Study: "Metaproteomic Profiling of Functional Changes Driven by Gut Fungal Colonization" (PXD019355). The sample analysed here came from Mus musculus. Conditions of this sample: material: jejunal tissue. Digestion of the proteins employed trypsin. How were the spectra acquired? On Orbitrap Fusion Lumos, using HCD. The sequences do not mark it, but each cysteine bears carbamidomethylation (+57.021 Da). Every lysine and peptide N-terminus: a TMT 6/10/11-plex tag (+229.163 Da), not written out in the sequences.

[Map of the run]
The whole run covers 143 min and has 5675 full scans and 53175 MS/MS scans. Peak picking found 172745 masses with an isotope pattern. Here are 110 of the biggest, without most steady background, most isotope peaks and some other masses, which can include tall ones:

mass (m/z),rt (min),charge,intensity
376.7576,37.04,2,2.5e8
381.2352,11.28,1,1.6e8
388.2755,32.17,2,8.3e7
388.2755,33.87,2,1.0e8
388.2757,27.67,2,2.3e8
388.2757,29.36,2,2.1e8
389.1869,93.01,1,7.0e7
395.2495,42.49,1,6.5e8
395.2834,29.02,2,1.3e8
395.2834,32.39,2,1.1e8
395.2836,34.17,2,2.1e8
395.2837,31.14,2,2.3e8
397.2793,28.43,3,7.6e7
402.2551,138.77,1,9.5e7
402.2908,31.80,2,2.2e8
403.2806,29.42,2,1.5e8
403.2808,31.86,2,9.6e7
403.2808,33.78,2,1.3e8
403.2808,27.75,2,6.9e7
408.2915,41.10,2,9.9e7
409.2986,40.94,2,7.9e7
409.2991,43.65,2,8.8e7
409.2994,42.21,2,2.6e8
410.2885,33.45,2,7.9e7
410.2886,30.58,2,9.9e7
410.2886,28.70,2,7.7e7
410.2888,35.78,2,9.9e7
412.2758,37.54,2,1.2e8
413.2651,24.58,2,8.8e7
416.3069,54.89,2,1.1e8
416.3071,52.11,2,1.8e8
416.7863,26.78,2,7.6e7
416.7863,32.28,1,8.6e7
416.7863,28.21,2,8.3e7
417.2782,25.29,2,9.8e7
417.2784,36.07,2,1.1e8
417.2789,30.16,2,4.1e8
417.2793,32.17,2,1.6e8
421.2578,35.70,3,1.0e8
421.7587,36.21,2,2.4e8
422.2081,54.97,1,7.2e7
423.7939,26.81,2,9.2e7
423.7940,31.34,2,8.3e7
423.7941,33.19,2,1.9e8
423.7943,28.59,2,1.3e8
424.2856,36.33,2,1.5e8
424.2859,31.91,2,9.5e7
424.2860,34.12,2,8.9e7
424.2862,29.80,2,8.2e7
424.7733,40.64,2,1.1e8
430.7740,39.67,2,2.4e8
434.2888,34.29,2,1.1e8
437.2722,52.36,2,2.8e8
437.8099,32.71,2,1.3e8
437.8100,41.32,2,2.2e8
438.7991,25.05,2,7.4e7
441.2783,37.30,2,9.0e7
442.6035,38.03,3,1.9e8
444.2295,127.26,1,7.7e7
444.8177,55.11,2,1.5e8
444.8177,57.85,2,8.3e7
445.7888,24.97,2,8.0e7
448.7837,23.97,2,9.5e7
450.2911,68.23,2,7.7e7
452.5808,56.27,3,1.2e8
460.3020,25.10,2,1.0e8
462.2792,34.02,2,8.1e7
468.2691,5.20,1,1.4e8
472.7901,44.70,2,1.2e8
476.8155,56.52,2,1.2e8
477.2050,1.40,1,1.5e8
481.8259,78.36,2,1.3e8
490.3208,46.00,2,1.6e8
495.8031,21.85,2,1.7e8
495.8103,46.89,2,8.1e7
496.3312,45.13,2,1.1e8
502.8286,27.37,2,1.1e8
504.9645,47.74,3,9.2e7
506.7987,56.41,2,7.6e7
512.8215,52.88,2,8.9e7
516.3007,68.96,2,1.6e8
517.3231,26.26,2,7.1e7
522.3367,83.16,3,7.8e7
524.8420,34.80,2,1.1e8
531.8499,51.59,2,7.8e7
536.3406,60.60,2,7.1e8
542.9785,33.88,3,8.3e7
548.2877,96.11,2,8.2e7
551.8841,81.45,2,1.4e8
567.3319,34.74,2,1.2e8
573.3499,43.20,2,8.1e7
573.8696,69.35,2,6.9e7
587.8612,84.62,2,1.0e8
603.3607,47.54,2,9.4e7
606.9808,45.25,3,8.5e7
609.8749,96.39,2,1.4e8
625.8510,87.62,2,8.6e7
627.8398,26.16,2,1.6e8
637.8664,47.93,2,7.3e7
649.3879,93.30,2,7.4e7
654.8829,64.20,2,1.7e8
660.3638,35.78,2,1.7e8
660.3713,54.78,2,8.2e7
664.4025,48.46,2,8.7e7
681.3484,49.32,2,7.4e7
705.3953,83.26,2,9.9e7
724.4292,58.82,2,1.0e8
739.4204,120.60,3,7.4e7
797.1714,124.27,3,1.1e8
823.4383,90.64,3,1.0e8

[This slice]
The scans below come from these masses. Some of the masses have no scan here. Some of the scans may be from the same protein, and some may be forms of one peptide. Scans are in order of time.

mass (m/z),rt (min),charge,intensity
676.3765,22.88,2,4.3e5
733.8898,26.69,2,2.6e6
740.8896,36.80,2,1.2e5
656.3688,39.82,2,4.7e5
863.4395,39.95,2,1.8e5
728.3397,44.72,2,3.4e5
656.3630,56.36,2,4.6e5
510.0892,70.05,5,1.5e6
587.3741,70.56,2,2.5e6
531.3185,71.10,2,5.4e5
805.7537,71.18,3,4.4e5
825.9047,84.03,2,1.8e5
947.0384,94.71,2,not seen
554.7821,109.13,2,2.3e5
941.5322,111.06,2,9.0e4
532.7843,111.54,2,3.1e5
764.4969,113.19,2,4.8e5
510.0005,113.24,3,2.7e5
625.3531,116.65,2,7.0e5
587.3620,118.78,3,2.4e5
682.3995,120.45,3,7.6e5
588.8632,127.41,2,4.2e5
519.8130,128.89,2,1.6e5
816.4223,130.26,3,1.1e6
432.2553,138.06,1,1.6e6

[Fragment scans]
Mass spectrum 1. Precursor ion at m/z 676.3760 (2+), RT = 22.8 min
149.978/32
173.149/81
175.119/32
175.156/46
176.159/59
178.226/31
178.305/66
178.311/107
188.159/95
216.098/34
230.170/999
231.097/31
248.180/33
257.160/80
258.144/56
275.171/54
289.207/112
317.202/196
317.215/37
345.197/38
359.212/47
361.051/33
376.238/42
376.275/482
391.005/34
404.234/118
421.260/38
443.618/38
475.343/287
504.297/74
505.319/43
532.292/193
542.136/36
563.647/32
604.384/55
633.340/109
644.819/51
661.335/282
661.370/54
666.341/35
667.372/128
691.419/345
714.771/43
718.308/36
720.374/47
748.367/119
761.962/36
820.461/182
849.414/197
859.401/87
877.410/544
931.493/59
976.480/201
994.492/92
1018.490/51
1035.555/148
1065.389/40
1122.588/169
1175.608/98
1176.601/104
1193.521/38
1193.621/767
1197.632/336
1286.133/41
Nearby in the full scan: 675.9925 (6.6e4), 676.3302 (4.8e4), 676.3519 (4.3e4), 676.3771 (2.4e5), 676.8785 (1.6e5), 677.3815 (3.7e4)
Marked peaks: 376.275 -> y1; 475.343 -> y2; 604.384 -> y3; 691.419 -> y4; 820.461 -> y5; 1035.555 -> y7; 317.202 -> b1; 404.234 -> b2; 532.292 -> b3; 661.335 -> b4; 748.367 -> b5; 877.410 -> b6; 976.480 -> b7; 931.493 -> y6-NH3; 859.401 -> b6-H2O; 289.207 -> a1; 376.238 -> a2; 504.297 -> a3; 633.340 -> a4; 720.374 -> a5; 849.414 -> a6; 667.372 -> precursor-H2O++; 216.098 -> int(SQ); 230.170 -> intact tag
Sequence: SSQESEVK (high)
From: Dehydrogenase/reductase SDR family member 1 (Dhrs1, Q99L04)

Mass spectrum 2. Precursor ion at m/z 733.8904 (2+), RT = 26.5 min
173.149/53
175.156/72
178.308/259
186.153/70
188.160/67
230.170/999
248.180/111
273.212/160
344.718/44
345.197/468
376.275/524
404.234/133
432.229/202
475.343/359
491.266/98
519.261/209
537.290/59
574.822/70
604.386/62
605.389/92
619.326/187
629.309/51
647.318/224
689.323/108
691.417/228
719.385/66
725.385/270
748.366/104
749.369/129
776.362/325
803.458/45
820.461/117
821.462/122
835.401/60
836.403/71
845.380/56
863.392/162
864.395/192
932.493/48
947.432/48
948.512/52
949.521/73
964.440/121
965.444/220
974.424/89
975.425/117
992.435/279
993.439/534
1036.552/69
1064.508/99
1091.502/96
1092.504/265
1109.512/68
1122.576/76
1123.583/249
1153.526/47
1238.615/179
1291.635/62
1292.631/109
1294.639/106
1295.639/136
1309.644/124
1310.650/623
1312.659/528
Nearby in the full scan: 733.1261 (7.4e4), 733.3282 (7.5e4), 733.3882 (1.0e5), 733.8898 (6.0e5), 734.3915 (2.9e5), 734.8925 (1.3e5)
Compared with scan 1, the neutral mass is about 115.03 Da heavier. The peaks in common include that scan's y1, y2, y3, y4 and y5. Moved by the same mass: scan 1's b1 to 432.229 (b2 here), b2 to 519.261 (b3 here), b3 to 647.318 (b4 here), b4 to 776.362 (b5 here), b5 to 863.392 (b6 here).
Marked peaks: 376.275 -> y1; 475.343 -> y2; 604.386 -> y3; 691.417 -> y4; 820.461 -> y5; 948.512 -> y6; 1122.576 -> y8; 345.197 -> b1; 432.229 -> b2; 519.261 -> b3; 647.318 -> b4; 776.362 -> b5; 863.392 -> b6; 992.435 -> b7; 1091.502 -> b8; 629.309 -> b4-H2O; 845.380 -> b6-H2O; 974.424 -> b7-H2O; 404.234 -> a2; 491.266 -> a3; 619.326 -> a4; 748.366 -> a5; 835.401 -> a6; 964.440 -> a7; 230.170 -> intact tag; 821.462 -> y5 isotope
Sequence: DSSQESEVK (high)
From: Dehydrogenase/reductase SDR family member 1 (Dhrs1, Q99L04)

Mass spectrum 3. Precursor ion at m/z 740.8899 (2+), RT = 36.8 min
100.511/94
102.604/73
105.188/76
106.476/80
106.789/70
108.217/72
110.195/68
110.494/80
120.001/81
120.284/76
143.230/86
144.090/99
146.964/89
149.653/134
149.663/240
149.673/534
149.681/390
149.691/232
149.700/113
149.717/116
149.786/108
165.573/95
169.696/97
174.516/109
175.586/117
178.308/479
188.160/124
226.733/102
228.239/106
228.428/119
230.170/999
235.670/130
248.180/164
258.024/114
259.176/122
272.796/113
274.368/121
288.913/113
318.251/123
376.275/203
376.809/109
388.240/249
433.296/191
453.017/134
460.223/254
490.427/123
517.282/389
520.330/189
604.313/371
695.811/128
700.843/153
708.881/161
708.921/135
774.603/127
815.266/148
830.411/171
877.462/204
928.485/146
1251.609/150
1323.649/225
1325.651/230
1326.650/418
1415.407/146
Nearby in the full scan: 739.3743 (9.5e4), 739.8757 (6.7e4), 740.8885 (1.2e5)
Marked peaks: 376.275 -> y1; 433.296 -> y2; 520.330 -> y3; 877.462 -> y6; 388.240 -> b2; 517.282 -> b3; 604.313 -> b4; 830.411 -> b6; 230.170 -> intact tag
Sequence: SAESPEMSGK (high)
From: Dehydrogenase/reductase SDR family member 1 (Dhrs1, Q99L04)

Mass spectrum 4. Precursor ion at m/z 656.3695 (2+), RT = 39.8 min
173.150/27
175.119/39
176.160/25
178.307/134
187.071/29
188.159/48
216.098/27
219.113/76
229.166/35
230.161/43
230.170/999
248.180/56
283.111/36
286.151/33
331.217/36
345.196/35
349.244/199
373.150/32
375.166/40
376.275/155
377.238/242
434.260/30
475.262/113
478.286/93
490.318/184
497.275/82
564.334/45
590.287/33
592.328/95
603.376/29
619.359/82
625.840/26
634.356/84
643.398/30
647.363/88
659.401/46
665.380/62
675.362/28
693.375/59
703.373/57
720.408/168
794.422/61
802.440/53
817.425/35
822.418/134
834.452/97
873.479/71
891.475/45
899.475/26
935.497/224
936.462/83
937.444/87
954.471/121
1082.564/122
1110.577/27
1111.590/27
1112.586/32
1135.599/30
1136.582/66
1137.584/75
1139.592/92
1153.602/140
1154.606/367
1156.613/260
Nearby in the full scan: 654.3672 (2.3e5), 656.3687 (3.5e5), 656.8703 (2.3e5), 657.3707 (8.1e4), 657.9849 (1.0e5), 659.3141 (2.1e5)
Marked peaks: 376.275 -> y1; 490.318 -> y2; 619.359 -> y3; 720.408 -> y4; 834.452 -> y5; 935.497 -> y6; 377.238 -> b1; 478.286 -> b2; 592.328 -> b3; 693.375 -> b4; 822.418 -> b5; 936.462 -> b6; 817.425 -> y5-NH3; 675.362 -> b4-H2O; 349.244 -> a1; 564.334 -> a3; 665.380 -> a4; 794.422 -> a5; 647.363 -> precursor-H2O++; 230.170 -> intact tag
Sequence: FTNTENK (high)
From: Calcium uptake protein 2, mitochondrial (Micu2, Q8CD10)

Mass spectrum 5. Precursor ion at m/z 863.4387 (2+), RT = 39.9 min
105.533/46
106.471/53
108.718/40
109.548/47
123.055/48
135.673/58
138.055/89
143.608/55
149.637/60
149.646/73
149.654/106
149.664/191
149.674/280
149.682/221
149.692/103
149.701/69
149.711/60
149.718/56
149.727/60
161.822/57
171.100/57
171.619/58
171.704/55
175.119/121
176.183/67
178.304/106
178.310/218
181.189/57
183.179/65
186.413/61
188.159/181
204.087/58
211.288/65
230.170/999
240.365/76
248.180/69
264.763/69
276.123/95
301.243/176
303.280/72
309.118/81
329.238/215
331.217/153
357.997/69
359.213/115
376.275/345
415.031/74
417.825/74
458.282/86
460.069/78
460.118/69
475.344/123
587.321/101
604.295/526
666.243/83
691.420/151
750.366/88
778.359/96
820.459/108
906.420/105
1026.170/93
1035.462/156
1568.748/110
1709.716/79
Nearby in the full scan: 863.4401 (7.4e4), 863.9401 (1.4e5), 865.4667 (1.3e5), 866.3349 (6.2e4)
Relative to scan 2, the neutral mass is about 259.10 Da heavier. The peaks in common include scan 2's y1, y2, y4 and y5. Shifted by that mass: scan 2's b1 to 604.295 (b3 here), b3 to 778.359 (b5 here), b4 to 906.420 (b6 here), b5 to 1035.462 (b7 here).
Marked peaks: 376.275 -> y1; 475.344 -> y2; 691.420 -> y4; 820.459 -> y5; 329.238 -> b1; 604.295 -> b3; 778.359 -> b5; 906.420 -> b6; 1035.462 -> b7; 301.243 -> a1; 750.366 -> a5; 230.170 -> intact tag
Sequence: VCDSSQESEVK (high)
From: Dehydrogenase/reductase SDR family member 1 (Dhrs1, Q99L04)

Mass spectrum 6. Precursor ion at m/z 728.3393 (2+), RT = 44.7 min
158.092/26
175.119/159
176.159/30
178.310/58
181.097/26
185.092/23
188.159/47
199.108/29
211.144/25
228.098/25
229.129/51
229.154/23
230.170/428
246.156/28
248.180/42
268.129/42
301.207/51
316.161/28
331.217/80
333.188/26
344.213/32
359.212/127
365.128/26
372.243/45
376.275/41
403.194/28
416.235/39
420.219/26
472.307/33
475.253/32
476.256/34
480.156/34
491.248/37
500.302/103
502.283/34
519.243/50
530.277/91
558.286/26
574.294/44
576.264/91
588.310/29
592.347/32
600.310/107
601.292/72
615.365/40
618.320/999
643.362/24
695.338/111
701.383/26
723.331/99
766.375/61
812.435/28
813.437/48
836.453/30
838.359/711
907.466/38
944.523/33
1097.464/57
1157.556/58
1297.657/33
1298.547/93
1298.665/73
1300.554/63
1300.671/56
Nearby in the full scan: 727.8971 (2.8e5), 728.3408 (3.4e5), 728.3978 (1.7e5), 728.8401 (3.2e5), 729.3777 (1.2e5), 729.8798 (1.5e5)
Marked peaks: 175.119 -> y1; 246.156 -> y2; 333.188 -> y3; 420.219 -> y4; 618.320 -> y6; 1097.464 -> y10; 359.212 -> b1; 519.243 -> b2; 576.264 -> b3; 723.331 -> b4; 838.359 -> b5; 158.092 -> y1-NH3; 229.129 -> y2-NH3; 316.161 -> y3-NH3; 403.194 -> y4-NH3; 600.310 -> y6-H2O; 601.292 -> y6-NH3; 331.217 -> a1; 491.248 -> a2; 695.338 -> a4; 181.097 -> int(PT-H2O); 199.108 -> int(PT); 365.128 -> int(CGF); 480.156 -> int(CGFD); 230.170 -> intact tag
Sequence: ECGFDPTSSAR (high)
From: NADH-ubiquinone oxidoreductase chain 3 (mt-Nd3, P03899)

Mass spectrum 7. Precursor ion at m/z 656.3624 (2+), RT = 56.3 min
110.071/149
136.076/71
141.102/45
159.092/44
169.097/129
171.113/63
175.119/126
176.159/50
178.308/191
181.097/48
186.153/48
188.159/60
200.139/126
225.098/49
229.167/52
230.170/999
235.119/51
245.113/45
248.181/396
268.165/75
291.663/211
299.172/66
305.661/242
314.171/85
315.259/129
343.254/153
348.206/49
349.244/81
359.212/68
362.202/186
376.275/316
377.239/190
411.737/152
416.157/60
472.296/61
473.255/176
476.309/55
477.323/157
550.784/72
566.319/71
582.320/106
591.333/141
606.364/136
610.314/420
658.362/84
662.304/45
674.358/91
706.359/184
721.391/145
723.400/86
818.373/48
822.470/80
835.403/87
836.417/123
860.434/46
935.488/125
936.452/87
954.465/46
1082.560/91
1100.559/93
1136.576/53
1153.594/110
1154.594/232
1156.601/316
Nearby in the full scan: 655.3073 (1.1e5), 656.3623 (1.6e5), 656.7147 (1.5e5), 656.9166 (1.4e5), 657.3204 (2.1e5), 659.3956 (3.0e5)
Marked peaks: 376.275 -> y1; 477.323 -> y2; 606.364 -> y3; 721.391 -> y4; 836.417 -> y5; 935.488 -> y6; 377.239 -> b1; 476.309 -> b2; 591.333 -> b3; 706.359 -> b4; 835.403 -> b5; 936.452 -> b6; 349.244 -> a1; 230.170 -> intact tag
Sequence: FVDDETK (high)
From: Spliceosome RNA helicase Ddx39b (Ddx39b, Q9Z1N5) (or a close relative)

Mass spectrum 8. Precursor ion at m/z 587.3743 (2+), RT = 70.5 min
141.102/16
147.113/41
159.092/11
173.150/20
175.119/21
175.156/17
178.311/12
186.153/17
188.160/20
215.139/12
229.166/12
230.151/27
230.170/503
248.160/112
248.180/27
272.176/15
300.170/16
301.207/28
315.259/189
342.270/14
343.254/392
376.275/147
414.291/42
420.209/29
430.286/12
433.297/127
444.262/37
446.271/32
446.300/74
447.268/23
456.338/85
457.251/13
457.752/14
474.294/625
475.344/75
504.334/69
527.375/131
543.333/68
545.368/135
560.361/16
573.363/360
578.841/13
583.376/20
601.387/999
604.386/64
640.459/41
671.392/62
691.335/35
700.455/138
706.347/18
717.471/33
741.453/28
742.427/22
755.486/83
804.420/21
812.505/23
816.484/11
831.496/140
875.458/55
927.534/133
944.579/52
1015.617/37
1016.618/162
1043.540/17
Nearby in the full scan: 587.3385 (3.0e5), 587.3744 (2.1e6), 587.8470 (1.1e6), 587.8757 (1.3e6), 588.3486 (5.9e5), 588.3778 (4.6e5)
Marked peaks: 376.275 -> y1; 433.297 -> y2; 504.334 -> y3; 601.387 -> y4; 700.455 -> y5; 831.496 -> y6; 343.254 -> b1; 474.294 -> b2; 573.363 -> b3; 741.453 -> b5; 583.376 -> y4-H2O; 315.259 -> a1; 446.300 -> a2; 545.368 -> a3; 230.170 -> intact tag
Sequence: LMVPAGK (high)
From: Dehydrogenase/reductase SDR family member 1 (Dhrs1, Q99L04)
Apparently also in the isolation window: ALEQANGELEVK/3 at m/z 587.00, with 414.291 -> b2; 475.344 -> y2; 543.333 -> b3; 604.386 -> y3; 671.392 -> b4; 717.471 -> y4; 742.427 -> b5

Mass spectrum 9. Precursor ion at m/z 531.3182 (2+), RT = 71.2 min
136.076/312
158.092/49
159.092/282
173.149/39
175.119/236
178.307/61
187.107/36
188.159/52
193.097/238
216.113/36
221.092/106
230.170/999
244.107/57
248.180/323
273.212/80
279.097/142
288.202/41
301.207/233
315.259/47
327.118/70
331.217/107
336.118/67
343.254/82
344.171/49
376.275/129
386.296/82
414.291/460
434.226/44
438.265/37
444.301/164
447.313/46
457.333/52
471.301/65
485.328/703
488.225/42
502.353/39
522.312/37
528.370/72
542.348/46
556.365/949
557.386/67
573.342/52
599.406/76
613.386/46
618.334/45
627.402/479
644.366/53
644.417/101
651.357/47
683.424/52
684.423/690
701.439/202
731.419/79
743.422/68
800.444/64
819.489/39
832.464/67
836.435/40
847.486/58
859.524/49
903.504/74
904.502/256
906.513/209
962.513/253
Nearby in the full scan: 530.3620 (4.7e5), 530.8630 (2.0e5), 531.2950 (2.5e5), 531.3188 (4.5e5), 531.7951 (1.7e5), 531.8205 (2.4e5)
Marked peaks: 175.119 -> y1; 618.334 -> y5; 731.419 -> y6; 331.217 -> b1; 444.301 -> b2; 557.386 -> b3; 644.417 -> b4; 701.439 -> b5; 158.092 -> y1-NH3; 344.171 -> y2-NH3; 488.225 -> y4-NH3; 683.424 -> b5-H2O; 522.312 -> precursor-H2O++; 159.092 -> Imm-W; 230.170 -> intact tag
Sequence: TIISGWR (high)
From: T-complex protein 1 subunit beta (Cct2, P80314)

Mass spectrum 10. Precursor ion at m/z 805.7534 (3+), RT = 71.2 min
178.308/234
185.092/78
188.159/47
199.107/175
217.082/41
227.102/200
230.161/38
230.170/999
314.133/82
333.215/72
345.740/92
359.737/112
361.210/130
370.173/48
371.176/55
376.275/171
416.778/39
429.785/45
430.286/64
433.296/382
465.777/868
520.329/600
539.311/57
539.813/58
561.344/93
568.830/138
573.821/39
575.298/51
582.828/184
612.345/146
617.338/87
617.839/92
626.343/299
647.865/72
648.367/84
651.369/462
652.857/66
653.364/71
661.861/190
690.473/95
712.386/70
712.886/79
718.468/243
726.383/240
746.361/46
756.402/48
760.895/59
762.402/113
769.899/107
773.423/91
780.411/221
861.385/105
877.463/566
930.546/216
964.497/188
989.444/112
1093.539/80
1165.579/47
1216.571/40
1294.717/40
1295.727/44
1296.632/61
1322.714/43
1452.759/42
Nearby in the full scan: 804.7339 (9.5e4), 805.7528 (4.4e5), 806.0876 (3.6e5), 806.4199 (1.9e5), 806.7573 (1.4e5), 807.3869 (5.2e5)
Relative to scan 3, this peptide measures about 934.47 Da heavier. Shared peaks include scan 3's y1, y2, y3 and y6. Shifted by that mass: scan 3's b2 to 1322.714 (b8 here).
Marked peaks: 376.275 -> y1; 433.296 -> y2; 520.329 -> y3; 651.369 -> y4; 780.411 -> y5; 877.463 -> y6; 964.497 -> y7; 1093.539 -> y8; 361.210 -> b1; 718.468 -> b2; 359.737 -> b2++; 930.546 -> b4; 465.777 -> b4++; 539.311 -> b5++; 582.828 -> b6++; 626.343 -> b7++; 1322.714 -> b8; 661.861 -> b8++; 726.383 -> b9++; 769.899 -> b10++; 762.402 -> y5-H2O; 573.821 -> b6-H2O++; 617.338 -> b7-H2O++; 652.857 -> b8-H2O++; 760.895 -> b10-H2O++; 333.215 -> a1; 690.473 -> a2; 1294.717 -> a8; 185.092 -> int(SP); 199.107 -> int(PE-CO); 217.082 -> int(ES); 227.102 -> int(PE); 314.133 -> int(ESP); 230.170 -> intact tag; 539.813 -> b5++ isotope; 617.839 -> b7-H2O++ isotope; 653.364 -> b8-H2O++ isotope; 1295.727 -> a8 isotope
Sequence: MKPDFSSAESPEMSGK (high)
From: Dehydrogenase/reductase SDR family member 1 (Dhrs1, Q99L04)

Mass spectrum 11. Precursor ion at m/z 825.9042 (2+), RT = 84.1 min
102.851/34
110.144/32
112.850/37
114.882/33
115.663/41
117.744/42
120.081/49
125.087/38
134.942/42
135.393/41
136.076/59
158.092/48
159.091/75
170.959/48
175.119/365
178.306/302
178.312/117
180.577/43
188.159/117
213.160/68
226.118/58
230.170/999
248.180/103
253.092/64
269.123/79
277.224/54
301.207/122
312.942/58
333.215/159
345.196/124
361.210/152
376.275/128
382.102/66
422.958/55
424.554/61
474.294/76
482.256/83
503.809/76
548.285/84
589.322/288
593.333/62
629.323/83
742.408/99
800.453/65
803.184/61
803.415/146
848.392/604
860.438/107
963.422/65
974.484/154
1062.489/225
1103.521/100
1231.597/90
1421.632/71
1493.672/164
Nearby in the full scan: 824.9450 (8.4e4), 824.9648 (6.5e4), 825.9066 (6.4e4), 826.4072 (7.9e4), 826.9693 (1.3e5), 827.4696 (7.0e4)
Marked peaks: 175.119 -> y1; 548.285 -> y4; 848.392 -> y7; 963.422 -> y8; 1062.489 -> y9; 361.210 -> b1; 474.294 -> b2; 589.322 -> b3; 803.415 -> b5; 860.438 -> b6; 974.484 -> b7; 1103.521 -> b8; 158.092 -> y1-NH3; 333.215 -> a1; 230.170 -> intact tag
Sequence: MLDVDGNEMIER (high)
From: Calcium uptake protein 2, mitochondrial (Micu2, Q8CD10)

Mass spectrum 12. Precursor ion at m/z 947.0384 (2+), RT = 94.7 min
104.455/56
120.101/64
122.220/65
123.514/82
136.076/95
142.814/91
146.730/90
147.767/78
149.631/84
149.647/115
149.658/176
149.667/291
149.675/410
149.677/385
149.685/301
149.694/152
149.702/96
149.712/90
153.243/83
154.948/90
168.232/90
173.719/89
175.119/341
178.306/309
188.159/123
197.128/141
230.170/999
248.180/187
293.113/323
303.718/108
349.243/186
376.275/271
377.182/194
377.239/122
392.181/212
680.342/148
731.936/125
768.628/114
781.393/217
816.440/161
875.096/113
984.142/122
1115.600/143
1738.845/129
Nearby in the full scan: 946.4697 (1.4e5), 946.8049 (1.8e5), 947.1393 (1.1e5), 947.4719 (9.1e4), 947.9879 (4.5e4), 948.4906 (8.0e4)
Marked peaks: no ion series assigned
Sequence: unassigned

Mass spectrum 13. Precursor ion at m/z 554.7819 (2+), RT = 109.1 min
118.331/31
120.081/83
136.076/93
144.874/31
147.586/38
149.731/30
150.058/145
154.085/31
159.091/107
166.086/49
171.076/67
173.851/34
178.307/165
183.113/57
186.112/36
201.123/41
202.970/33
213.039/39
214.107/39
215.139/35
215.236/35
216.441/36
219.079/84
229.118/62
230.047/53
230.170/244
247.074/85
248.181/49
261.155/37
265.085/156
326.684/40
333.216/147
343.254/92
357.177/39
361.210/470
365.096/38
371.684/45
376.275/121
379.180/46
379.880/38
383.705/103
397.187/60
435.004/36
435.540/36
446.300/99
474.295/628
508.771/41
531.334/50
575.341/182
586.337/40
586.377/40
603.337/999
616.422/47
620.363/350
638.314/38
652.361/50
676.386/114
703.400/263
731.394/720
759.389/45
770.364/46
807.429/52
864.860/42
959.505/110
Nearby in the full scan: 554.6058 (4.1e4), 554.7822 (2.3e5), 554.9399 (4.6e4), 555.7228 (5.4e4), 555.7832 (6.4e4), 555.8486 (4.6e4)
Marked peaks: 150.058 -> y1; 265.085 -> y2; 361.210 -> b1; 474.295 -> b2; 603.337 -> b3; 731.394 -> b4; 959.505 -> b6; 247.074 -> y2-H2O; 333.216 -> a1; 446.300 -> a2; 575.341 -> a3; 703.400 -> a4; 201.123 -> int(LD-CO); 229.118 -> int(LD); 357.177 -> int(QLD); 230.170 -> intact tag
Sequence: MLEQLDM (high)
From: Spliceosome RNA helicase Ddx39b (Ddx39b, Q9Z1N5) (or a close relative)

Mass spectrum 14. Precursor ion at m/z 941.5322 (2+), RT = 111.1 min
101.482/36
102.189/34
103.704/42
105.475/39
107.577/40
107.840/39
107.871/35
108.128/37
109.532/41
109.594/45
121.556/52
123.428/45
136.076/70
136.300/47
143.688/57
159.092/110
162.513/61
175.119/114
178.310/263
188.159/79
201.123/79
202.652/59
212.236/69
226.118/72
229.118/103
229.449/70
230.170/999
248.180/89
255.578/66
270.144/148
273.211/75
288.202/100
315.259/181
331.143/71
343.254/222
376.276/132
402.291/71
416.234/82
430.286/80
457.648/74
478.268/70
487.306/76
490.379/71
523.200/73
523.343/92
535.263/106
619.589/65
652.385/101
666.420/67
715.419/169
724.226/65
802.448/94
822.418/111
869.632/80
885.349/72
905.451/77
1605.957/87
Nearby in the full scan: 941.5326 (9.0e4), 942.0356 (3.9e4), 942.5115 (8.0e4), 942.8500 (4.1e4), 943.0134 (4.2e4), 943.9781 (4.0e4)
Marked peaks: 376.276 -> y1; 523.343 -> y2; 652.385 -> y3; 343.254 -> b1; 430.286 -> b2; 715.419 -> b5; 802.448 -> b6; 315.259 -> a1; 402.291 -> a2; 230.170 -> intact tag
Sequence: LSVGESISLDEFK (high)
From: Calcium uptake protein 2, mitochondrial (Micu2, Q8CD10)

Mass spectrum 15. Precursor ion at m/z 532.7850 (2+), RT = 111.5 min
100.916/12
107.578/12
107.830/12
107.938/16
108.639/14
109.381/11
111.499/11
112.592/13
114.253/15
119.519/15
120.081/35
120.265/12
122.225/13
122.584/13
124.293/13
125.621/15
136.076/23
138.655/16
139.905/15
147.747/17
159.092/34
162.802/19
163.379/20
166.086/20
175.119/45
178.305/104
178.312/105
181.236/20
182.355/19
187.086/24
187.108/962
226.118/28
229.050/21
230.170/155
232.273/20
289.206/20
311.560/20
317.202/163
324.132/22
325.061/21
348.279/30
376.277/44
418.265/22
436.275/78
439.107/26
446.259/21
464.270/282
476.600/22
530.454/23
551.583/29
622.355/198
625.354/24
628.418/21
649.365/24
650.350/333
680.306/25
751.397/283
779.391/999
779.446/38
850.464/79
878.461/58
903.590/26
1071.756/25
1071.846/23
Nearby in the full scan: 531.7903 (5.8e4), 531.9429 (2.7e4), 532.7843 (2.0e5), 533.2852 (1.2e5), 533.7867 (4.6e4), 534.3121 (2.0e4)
Marked peaks: 187.108 -> y2; 317.202 -> b1; 464.270 -> b2; 650.350 -> b3; 779.391 -> b4; 878.461 -> b5; 446.259 -> b2-H2O; 289.206 -> a1; 436.275 -> a2; 622.355 -> a3; 751.397 -> a4; 850.464 -> a5; 120.081 -> Imm-F; 159.092 -> Imm-W; 230.170 -> intact tag
Sequence: SFWEVPA (fairly high)
From: Dehydrogenase/reductase SDR family member 1 (Dhrs1, Q99L04)

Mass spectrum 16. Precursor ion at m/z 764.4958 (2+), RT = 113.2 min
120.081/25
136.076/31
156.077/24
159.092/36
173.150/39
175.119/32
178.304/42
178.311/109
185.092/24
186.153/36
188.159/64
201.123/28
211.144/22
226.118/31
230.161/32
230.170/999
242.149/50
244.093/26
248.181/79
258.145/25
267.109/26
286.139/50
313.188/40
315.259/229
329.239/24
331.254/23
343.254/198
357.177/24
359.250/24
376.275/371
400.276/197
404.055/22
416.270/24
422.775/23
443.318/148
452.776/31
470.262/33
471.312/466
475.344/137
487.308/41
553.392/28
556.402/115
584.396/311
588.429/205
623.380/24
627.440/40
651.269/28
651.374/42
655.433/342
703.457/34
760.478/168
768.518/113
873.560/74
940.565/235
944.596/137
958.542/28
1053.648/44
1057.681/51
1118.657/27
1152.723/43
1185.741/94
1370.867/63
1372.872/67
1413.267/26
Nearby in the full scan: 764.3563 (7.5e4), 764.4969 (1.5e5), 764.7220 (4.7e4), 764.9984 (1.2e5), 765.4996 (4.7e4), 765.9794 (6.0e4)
Marked peaks: 376.275 -> y1; 475.344 -> y2; 588.429 -> y3; 703.457 -> y4; 760.478 -> y5; 873.560 -> y6; 944.596 -> y7; 1057.681 -> y8; 1185.741 -> y10; 343.254 -> b1; 400.276 -> b2; 471.312 -> b3; 584.396 -> b4; 655.433 -> b5; 768.518 -> b6; 940.565 -> b8; 1053.648 -> b9; 1152.723 -> b10; 359.250 -> y1-NH3; 315.259 -> a1; 443.318 -> a3; 556.402 -> a4; 627.440 -> a5; 242.149 -> int(GAI); 286.139 -> int(IGD); 313.188 -> int(GAIA); 357.177 -> int(AIGD); 230.170 -> intact tag
Sequence: IGAIAIGDLVK (high)
From: T-complex protein 1 subunit beta (Cct2, P80314)

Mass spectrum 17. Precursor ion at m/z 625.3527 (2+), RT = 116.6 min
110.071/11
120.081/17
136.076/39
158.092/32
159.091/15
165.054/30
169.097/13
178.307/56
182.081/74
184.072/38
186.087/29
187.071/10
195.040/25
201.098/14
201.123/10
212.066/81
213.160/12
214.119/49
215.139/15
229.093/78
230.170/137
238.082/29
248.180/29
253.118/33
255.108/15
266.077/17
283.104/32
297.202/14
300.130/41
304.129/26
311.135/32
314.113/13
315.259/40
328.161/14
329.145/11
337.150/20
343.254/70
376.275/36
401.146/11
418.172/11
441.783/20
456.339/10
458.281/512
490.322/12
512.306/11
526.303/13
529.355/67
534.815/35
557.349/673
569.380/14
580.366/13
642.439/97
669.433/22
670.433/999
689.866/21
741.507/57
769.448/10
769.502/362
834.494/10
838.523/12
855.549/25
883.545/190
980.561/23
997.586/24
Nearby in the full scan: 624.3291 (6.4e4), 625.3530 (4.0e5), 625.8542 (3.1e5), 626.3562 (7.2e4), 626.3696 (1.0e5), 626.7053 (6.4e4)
Marked peaks: 182.081 -> y1; 253.118 -> y2; 343.254 -> b1; 458.281 -> b2; 557.349 -> b3; 670.433 -> b4; 769.502 -> b5; 883.545 -> b6; 997.586 -> b7; 980.561 -> b7-NH3; 315.259 -> a1; 529.355 -> a3; 642.439 -> a4; 741.507 -> a5; 855.549 -> a6; 158.092 -> int(NA-CO); 186.087 -> int(NA); 201.098 -> int(NN-CO); 213.160 -> int(VL); 214.119 -> int(VN); 229.093 -> int(NN); 300.130 -> int(NNA); 328.161 -> int(VNN); 136.076 -> Imm-Y; 230.170 -> intact tag
Sequence: LDVLVNNAY (high)
From: Dehydrogenase/reductase SDR family member 1 (Dhrs1, Q99L04)

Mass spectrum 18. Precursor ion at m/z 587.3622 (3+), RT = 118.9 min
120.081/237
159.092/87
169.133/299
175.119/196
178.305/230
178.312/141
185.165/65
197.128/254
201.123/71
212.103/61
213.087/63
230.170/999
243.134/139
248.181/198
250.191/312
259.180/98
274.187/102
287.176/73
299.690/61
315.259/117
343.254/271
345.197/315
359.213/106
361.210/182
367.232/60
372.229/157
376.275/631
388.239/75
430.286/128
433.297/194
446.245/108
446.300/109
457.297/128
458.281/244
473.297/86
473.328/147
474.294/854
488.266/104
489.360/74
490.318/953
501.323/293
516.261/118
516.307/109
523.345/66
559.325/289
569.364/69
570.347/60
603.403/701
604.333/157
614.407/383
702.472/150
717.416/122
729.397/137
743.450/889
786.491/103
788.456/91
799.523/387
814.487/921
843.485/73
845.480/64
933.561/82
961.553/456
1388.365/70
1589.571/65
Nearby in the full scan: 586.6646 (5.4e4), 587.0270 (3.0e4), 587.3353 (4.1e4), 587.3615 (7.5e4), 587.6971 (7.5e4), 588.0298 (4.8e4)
Marked peaks: 376.275 -> y1; 433.297 -> y2; 490.318 -> y3; 603.403 -> y4; 702.472 -> y5; 799.523 -> y6; 388.239 -> b2; 501.323 -> b3; 614.407 -> b4; 743.450 -> b5; 814.487 -> b6; 961.553 -> b7; 473.297 -> y3-NH3; 473.328 -> a3; 786.491 -> a6; 933.561 -> a7; 169.133 -> int(PV-CO); 197.128 -> int(PV); 243.134 -> int(IE); 367.232 -> int(PVLG); 120.081 -> Imm-F; 230.170 -> intact tag
Sequence: GTLIEAFPVLGGK (high)
From: Tripeptidyl-peptidase 2 (Tpp2, Q64514)

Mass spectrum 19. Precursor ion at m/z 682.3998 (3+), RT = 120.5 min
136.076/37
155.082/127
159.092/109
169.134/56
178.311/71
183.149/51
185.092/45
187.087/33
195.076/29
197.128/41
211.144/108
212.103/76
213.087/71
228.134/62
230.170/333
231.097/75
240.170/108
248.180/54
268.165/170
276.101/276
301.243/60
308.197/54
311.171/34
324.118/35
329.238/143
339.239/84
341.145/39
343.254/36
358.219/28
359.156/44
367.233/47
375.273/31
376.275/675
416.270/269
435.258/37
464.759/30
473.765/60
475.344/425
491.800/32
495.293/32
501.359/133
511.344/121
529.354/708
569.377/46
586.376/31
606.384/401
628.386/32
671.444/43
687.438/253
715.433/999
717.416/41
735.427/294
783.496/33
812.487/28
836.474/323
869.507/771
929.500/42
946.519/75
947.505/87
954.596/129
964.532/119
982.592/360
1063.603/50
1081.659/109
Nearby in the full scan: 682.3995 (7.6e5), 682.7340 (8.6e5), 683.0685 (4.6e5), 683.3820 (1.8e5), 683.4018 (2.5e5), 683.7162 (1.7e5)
Marked peaks: 376.275 -> y1; 475.344 -> y2; 606.384 -> y3; 735.427 -> y4; 836.474 -> y5; 964.532 -> y6; 1063.603 -> y7; 329.238 -> b1; 416.270 -> b2; 529.354 -> b3; 715.433 -> b4; 812.487 -> b5; 869.507 -> b6; 982.592 -> b7; 1081.659 -> b8; 717.416 -> y4-H2O; 946.519 -> y6-H2O; 947.505 -> y6-NH3; 473.765 -> y6-H2O++; 511.344 -> b3-H2O; 301.243 -> a1; 501.359 -> a3; 687.438 -> a4; 954.596 -> a7; 155.082 -> int(PG); 213.087 -> int(TE-H2O); 228.134 -> int(VQ); 231.097 -> int(TE); 268.165 -> int(PGL); 341.145 -> int(QTE-H2O); 359.156 -> int(QTE); 367.233 -> int(PGLV); 495.293 -> int(PGLVQ); 159.092 -> Imm-W; 230.170 -> intact tag
Sequence: VSLWPGLVQTEMVK (high)
From: Dehydrogenase/reductase SDR family member 1 (Dhrs1, Q99L04)

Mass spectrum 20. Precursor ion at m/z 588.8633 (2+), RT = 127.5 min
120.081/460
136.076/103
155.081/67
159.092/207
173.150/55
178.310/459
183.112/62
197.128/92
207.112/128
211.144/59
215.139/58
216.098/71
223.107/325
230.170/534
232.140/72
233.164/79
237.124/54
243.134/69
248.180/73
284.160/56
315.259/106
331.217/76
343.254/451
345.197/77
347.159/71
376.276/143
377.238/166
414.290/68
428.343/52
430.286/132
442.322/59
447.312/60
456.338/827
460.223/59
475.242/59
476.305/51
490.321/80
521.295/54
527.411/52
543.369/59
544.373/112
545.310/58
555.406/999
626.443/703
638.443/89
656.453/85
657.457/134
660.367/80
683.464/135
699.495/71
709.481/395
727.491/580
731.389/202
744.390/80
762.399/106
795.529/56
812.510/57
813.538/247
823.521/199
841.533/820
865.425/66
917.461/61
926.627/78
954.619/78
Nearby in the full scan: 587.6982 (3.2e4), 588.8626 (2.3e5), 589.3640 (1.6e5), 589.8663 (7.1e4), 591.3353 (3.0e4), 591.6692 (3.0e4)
Marked peaks: 223.107 -> y2; 343.254 -> b1; 456.338 -> b2; 555.406 -> b3; 626.443 -> b4; 727.491 -> b5; 841.533 -> b6; 954.619 -> b7; 709.481 -> b5-H2O; 823.521 -> b6-H2O; 315.259 -> a1; 428.343 -> a2; 527.411 -> a3; 699.495 -> a5; 813.538 -> a6; 926.627 -> a7; 216.098 -> int(TN); 120.081 -> Imm-F; 230.170 -> intact tag
Sequence: ILVATNLFG (high)
From: Spliceosome RNA helicase Ddx39b (Ddx39b, Q9Z1N5) (or a close relative)

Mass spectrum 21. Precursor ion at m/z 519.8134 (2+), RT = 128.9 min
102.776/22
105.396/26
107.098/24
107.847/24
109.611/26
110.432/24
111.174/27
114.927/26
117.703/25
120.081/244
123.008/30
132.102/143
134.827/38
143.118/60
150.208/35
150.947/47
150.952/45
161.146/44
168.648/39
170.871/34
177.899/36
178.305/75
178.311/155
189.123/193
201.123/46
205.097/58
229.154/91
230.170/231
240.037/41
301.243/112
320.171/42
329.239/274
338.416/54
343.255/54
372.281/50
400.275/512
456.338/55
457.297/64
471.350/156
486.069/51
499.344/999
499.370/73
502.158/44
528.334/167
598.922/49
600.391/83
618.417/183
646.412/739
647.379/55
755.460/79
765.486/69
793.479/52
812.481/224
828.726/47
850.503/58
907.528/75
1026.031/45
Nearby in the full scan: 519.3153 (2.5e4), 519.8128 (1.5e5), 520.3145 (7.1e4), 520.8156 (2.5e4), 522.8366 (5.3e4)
Marked peaks: 132.102 -> y1; 189.123 -> y2; 329.239 -> b1; 400.275 -> b2; 499.344 -> b3; 646.412 -> b4; 793.479 -> b5; 850.503 -> b6; 907.528 -> b7; 301.243 -> a1; 372.281 -> a2; 471.350 -> a3; 618.417 -> a4; 765.486 -> a5; 205.097 -> int(FG); 120.081 -> Imm-F; 230.170 -> intact tag
Sequence: VAVFFGGL (high)
From: Spliceosome RNA helicase Ddx39b (Ddx39b, Q9Z1N5)

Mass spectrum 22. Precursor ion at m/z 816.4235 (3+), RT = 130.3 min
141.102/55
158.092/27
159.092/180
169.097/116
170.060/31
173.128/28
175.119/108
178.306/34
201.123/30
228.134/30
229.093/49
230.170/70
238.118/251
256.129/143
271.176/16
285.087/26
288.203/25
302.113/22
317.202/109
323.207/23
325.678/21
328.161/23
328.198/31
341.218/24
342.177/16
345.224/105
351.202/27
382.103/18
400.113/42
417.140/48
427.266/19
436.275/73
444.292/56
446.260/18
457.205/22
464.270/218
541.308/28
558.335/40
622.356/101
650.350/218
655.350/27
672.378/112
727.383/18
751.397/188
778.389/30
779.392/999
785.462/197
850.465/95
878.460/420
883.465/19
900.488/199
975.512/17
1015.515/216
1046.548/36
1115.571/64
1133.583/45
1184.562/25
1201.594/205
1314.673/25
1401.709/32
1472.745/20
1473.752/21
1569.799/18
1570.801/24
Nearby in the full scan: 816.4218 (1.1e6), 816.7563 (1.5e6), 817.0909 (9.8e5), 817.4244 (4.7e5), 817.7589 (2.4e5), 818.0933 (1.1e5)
Relative to scan 15, this peptide measures about 1382.69 Da heavier. The peaks in common include scan 15's b1, b2, b3, b4 and b5. Moved by the same mass: scan 15's y2 to 1569.799 (y14 here).
Marked peaks: 175.119 -> y1; 288.203 -> y2; 345.224 -> y3; 444.292 -> y4; 558.335 -> y5; 672.378 -> y6; 785.462 -> y7; 900.488 -> y8; 1015.515 -> y9; 1201.594 -> y10; 1314.673 -> y11; 1401.709 -> y12; 1472.745 -> y13; 1569.799 -> y14; 317.202 -> b1; 464.270 -> b2; 650.350 -> b3; 779.392 -> b4; 878.460 -> b5; 975.512 -> b6; 1046.548 -> b7; 1133.583 -> b8; 158.092 -> y1-NH3; 271.176 -> y2-NH3; 328.198 -> y3-NH3; 427.266 -> y4-NH3; 541.308 -> y5-NH3; 655.350 -> y6-NH3; 883.465 -> y8-NH3; 1184.562 -> y10-NH3; 446.260 -> b2-H2O; 1115.571 -> b8-H2O; 436.275 -> a2; 622.356 -> a3; 751.397 -> a4; 850.465 -> a5; 141.102 -> int(PA-CO); 169.097 -> int(PA); 173.128 -> int(SI-CO); 201.123 -> int(SI); 228.134 -> int(IN); 229.093 -> int(NN); 238.118 -> int(PAS-H2O); 256.129 -> int(PAS); 302.113 -> int(WD); 328.161 -> int(NNV); 342.177 -> int(INN); 417.140 -> int(WDD); 457.205 -> int(DINN); 159.092 -> Imm-W; 230.170 -> intact tag; 1473.752 -> y13 isotope; 1570.801 -> y14 isotope
Sequence: SFWEVPASIWDDINNVGLR (high)
From: Dehydrogenase/reductase SDR family member 1 (Dhrs1, Q99L04)

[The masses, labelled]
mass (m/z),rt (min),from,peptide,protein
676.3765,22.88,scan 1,SSQESEVK,Dhrs1
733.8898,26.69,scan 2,DSSQESEVK,Dhrs1
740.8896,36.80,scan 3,SAESPEMSGK,Dhrs1
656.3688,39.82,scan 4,FTNTENK,Micu2
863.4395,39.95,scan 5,VCDSSQESEVK,Dhrs1
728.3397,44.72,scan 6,ECGFDPTSSAR,mt-Nd3
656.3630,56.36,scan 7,FVDDETK,Ddx39b (or a close relative)
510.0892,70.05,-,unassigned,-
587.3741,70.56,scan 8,LMVPAGK,Dhrs1
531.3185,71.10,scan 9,TIISGWR,Cct2
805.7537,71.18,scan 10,MKPDFSSAESPEMSGK,Dhrs1
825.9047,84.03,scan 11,MLDVDGNEMIER,Micu2
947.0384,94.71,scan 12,unassigned,-
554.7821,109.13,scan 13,MLEQLDM,Ddx39b (or a close relative)
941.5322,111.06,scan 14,LSVGESISLDEFK,Micu2
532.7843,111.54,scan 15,SFWEVPA,Dhrs1
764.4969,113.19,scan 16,IGAIAIGDLVK,Cct2
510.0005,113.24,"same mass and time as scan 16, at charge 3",IGAIAIGDLVK,Cct2
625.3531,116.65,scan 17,LDVLVNNAY,Dhrs1
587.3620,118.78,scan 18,GTLIEAFPVLGGK,Tpp2
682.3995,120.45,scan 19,VSLWPGLVQTEMVK,Dhrs1
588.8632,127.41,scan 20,ILVATNLFG,Ddx39b (or a close relative)
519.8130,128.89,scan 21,VAVFFGGL,Ddx39b
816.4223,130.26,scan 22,SFWEVPASIWDDINNVGLR,Dhrs1
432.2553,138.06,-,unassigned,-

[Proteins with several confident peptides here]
- Scans 1, 2, 3, 5, 8, 10, 15, 17, 19 and 22: 10 peptides of Dehydrogenase/reductase SDR family member 1 (Dhrs1, Q99L04). These scans cover residues 62-72, 86-94, 107-125, 137-143, 189-202 and 219-234 of its 313 residues.
- Scans 4, 11 and 14: 3 peptides of Calcium uptake protein 2, mitochondrial (Micu2, Q8CD10). These scans cover residues 180-191, 287-293 and 304-316 of its 432 residues.
- Scans 7, 13, 20 and 21: 4 peptides of Spliceosome RNA helicase Ddx39b (Ddx39b, Q9Z1N5). These scans cover residues 145-152, 201-207, 250-256 and 340-348 of its 428 residues. 3 of the peptides could also come from a close relative.
- Scans 9 and 16: 2 peptides of T-complex protein 1 subunit beta (Cct2, P80314). These scans cover residues 30-40 and 125-131 of its 535 residues.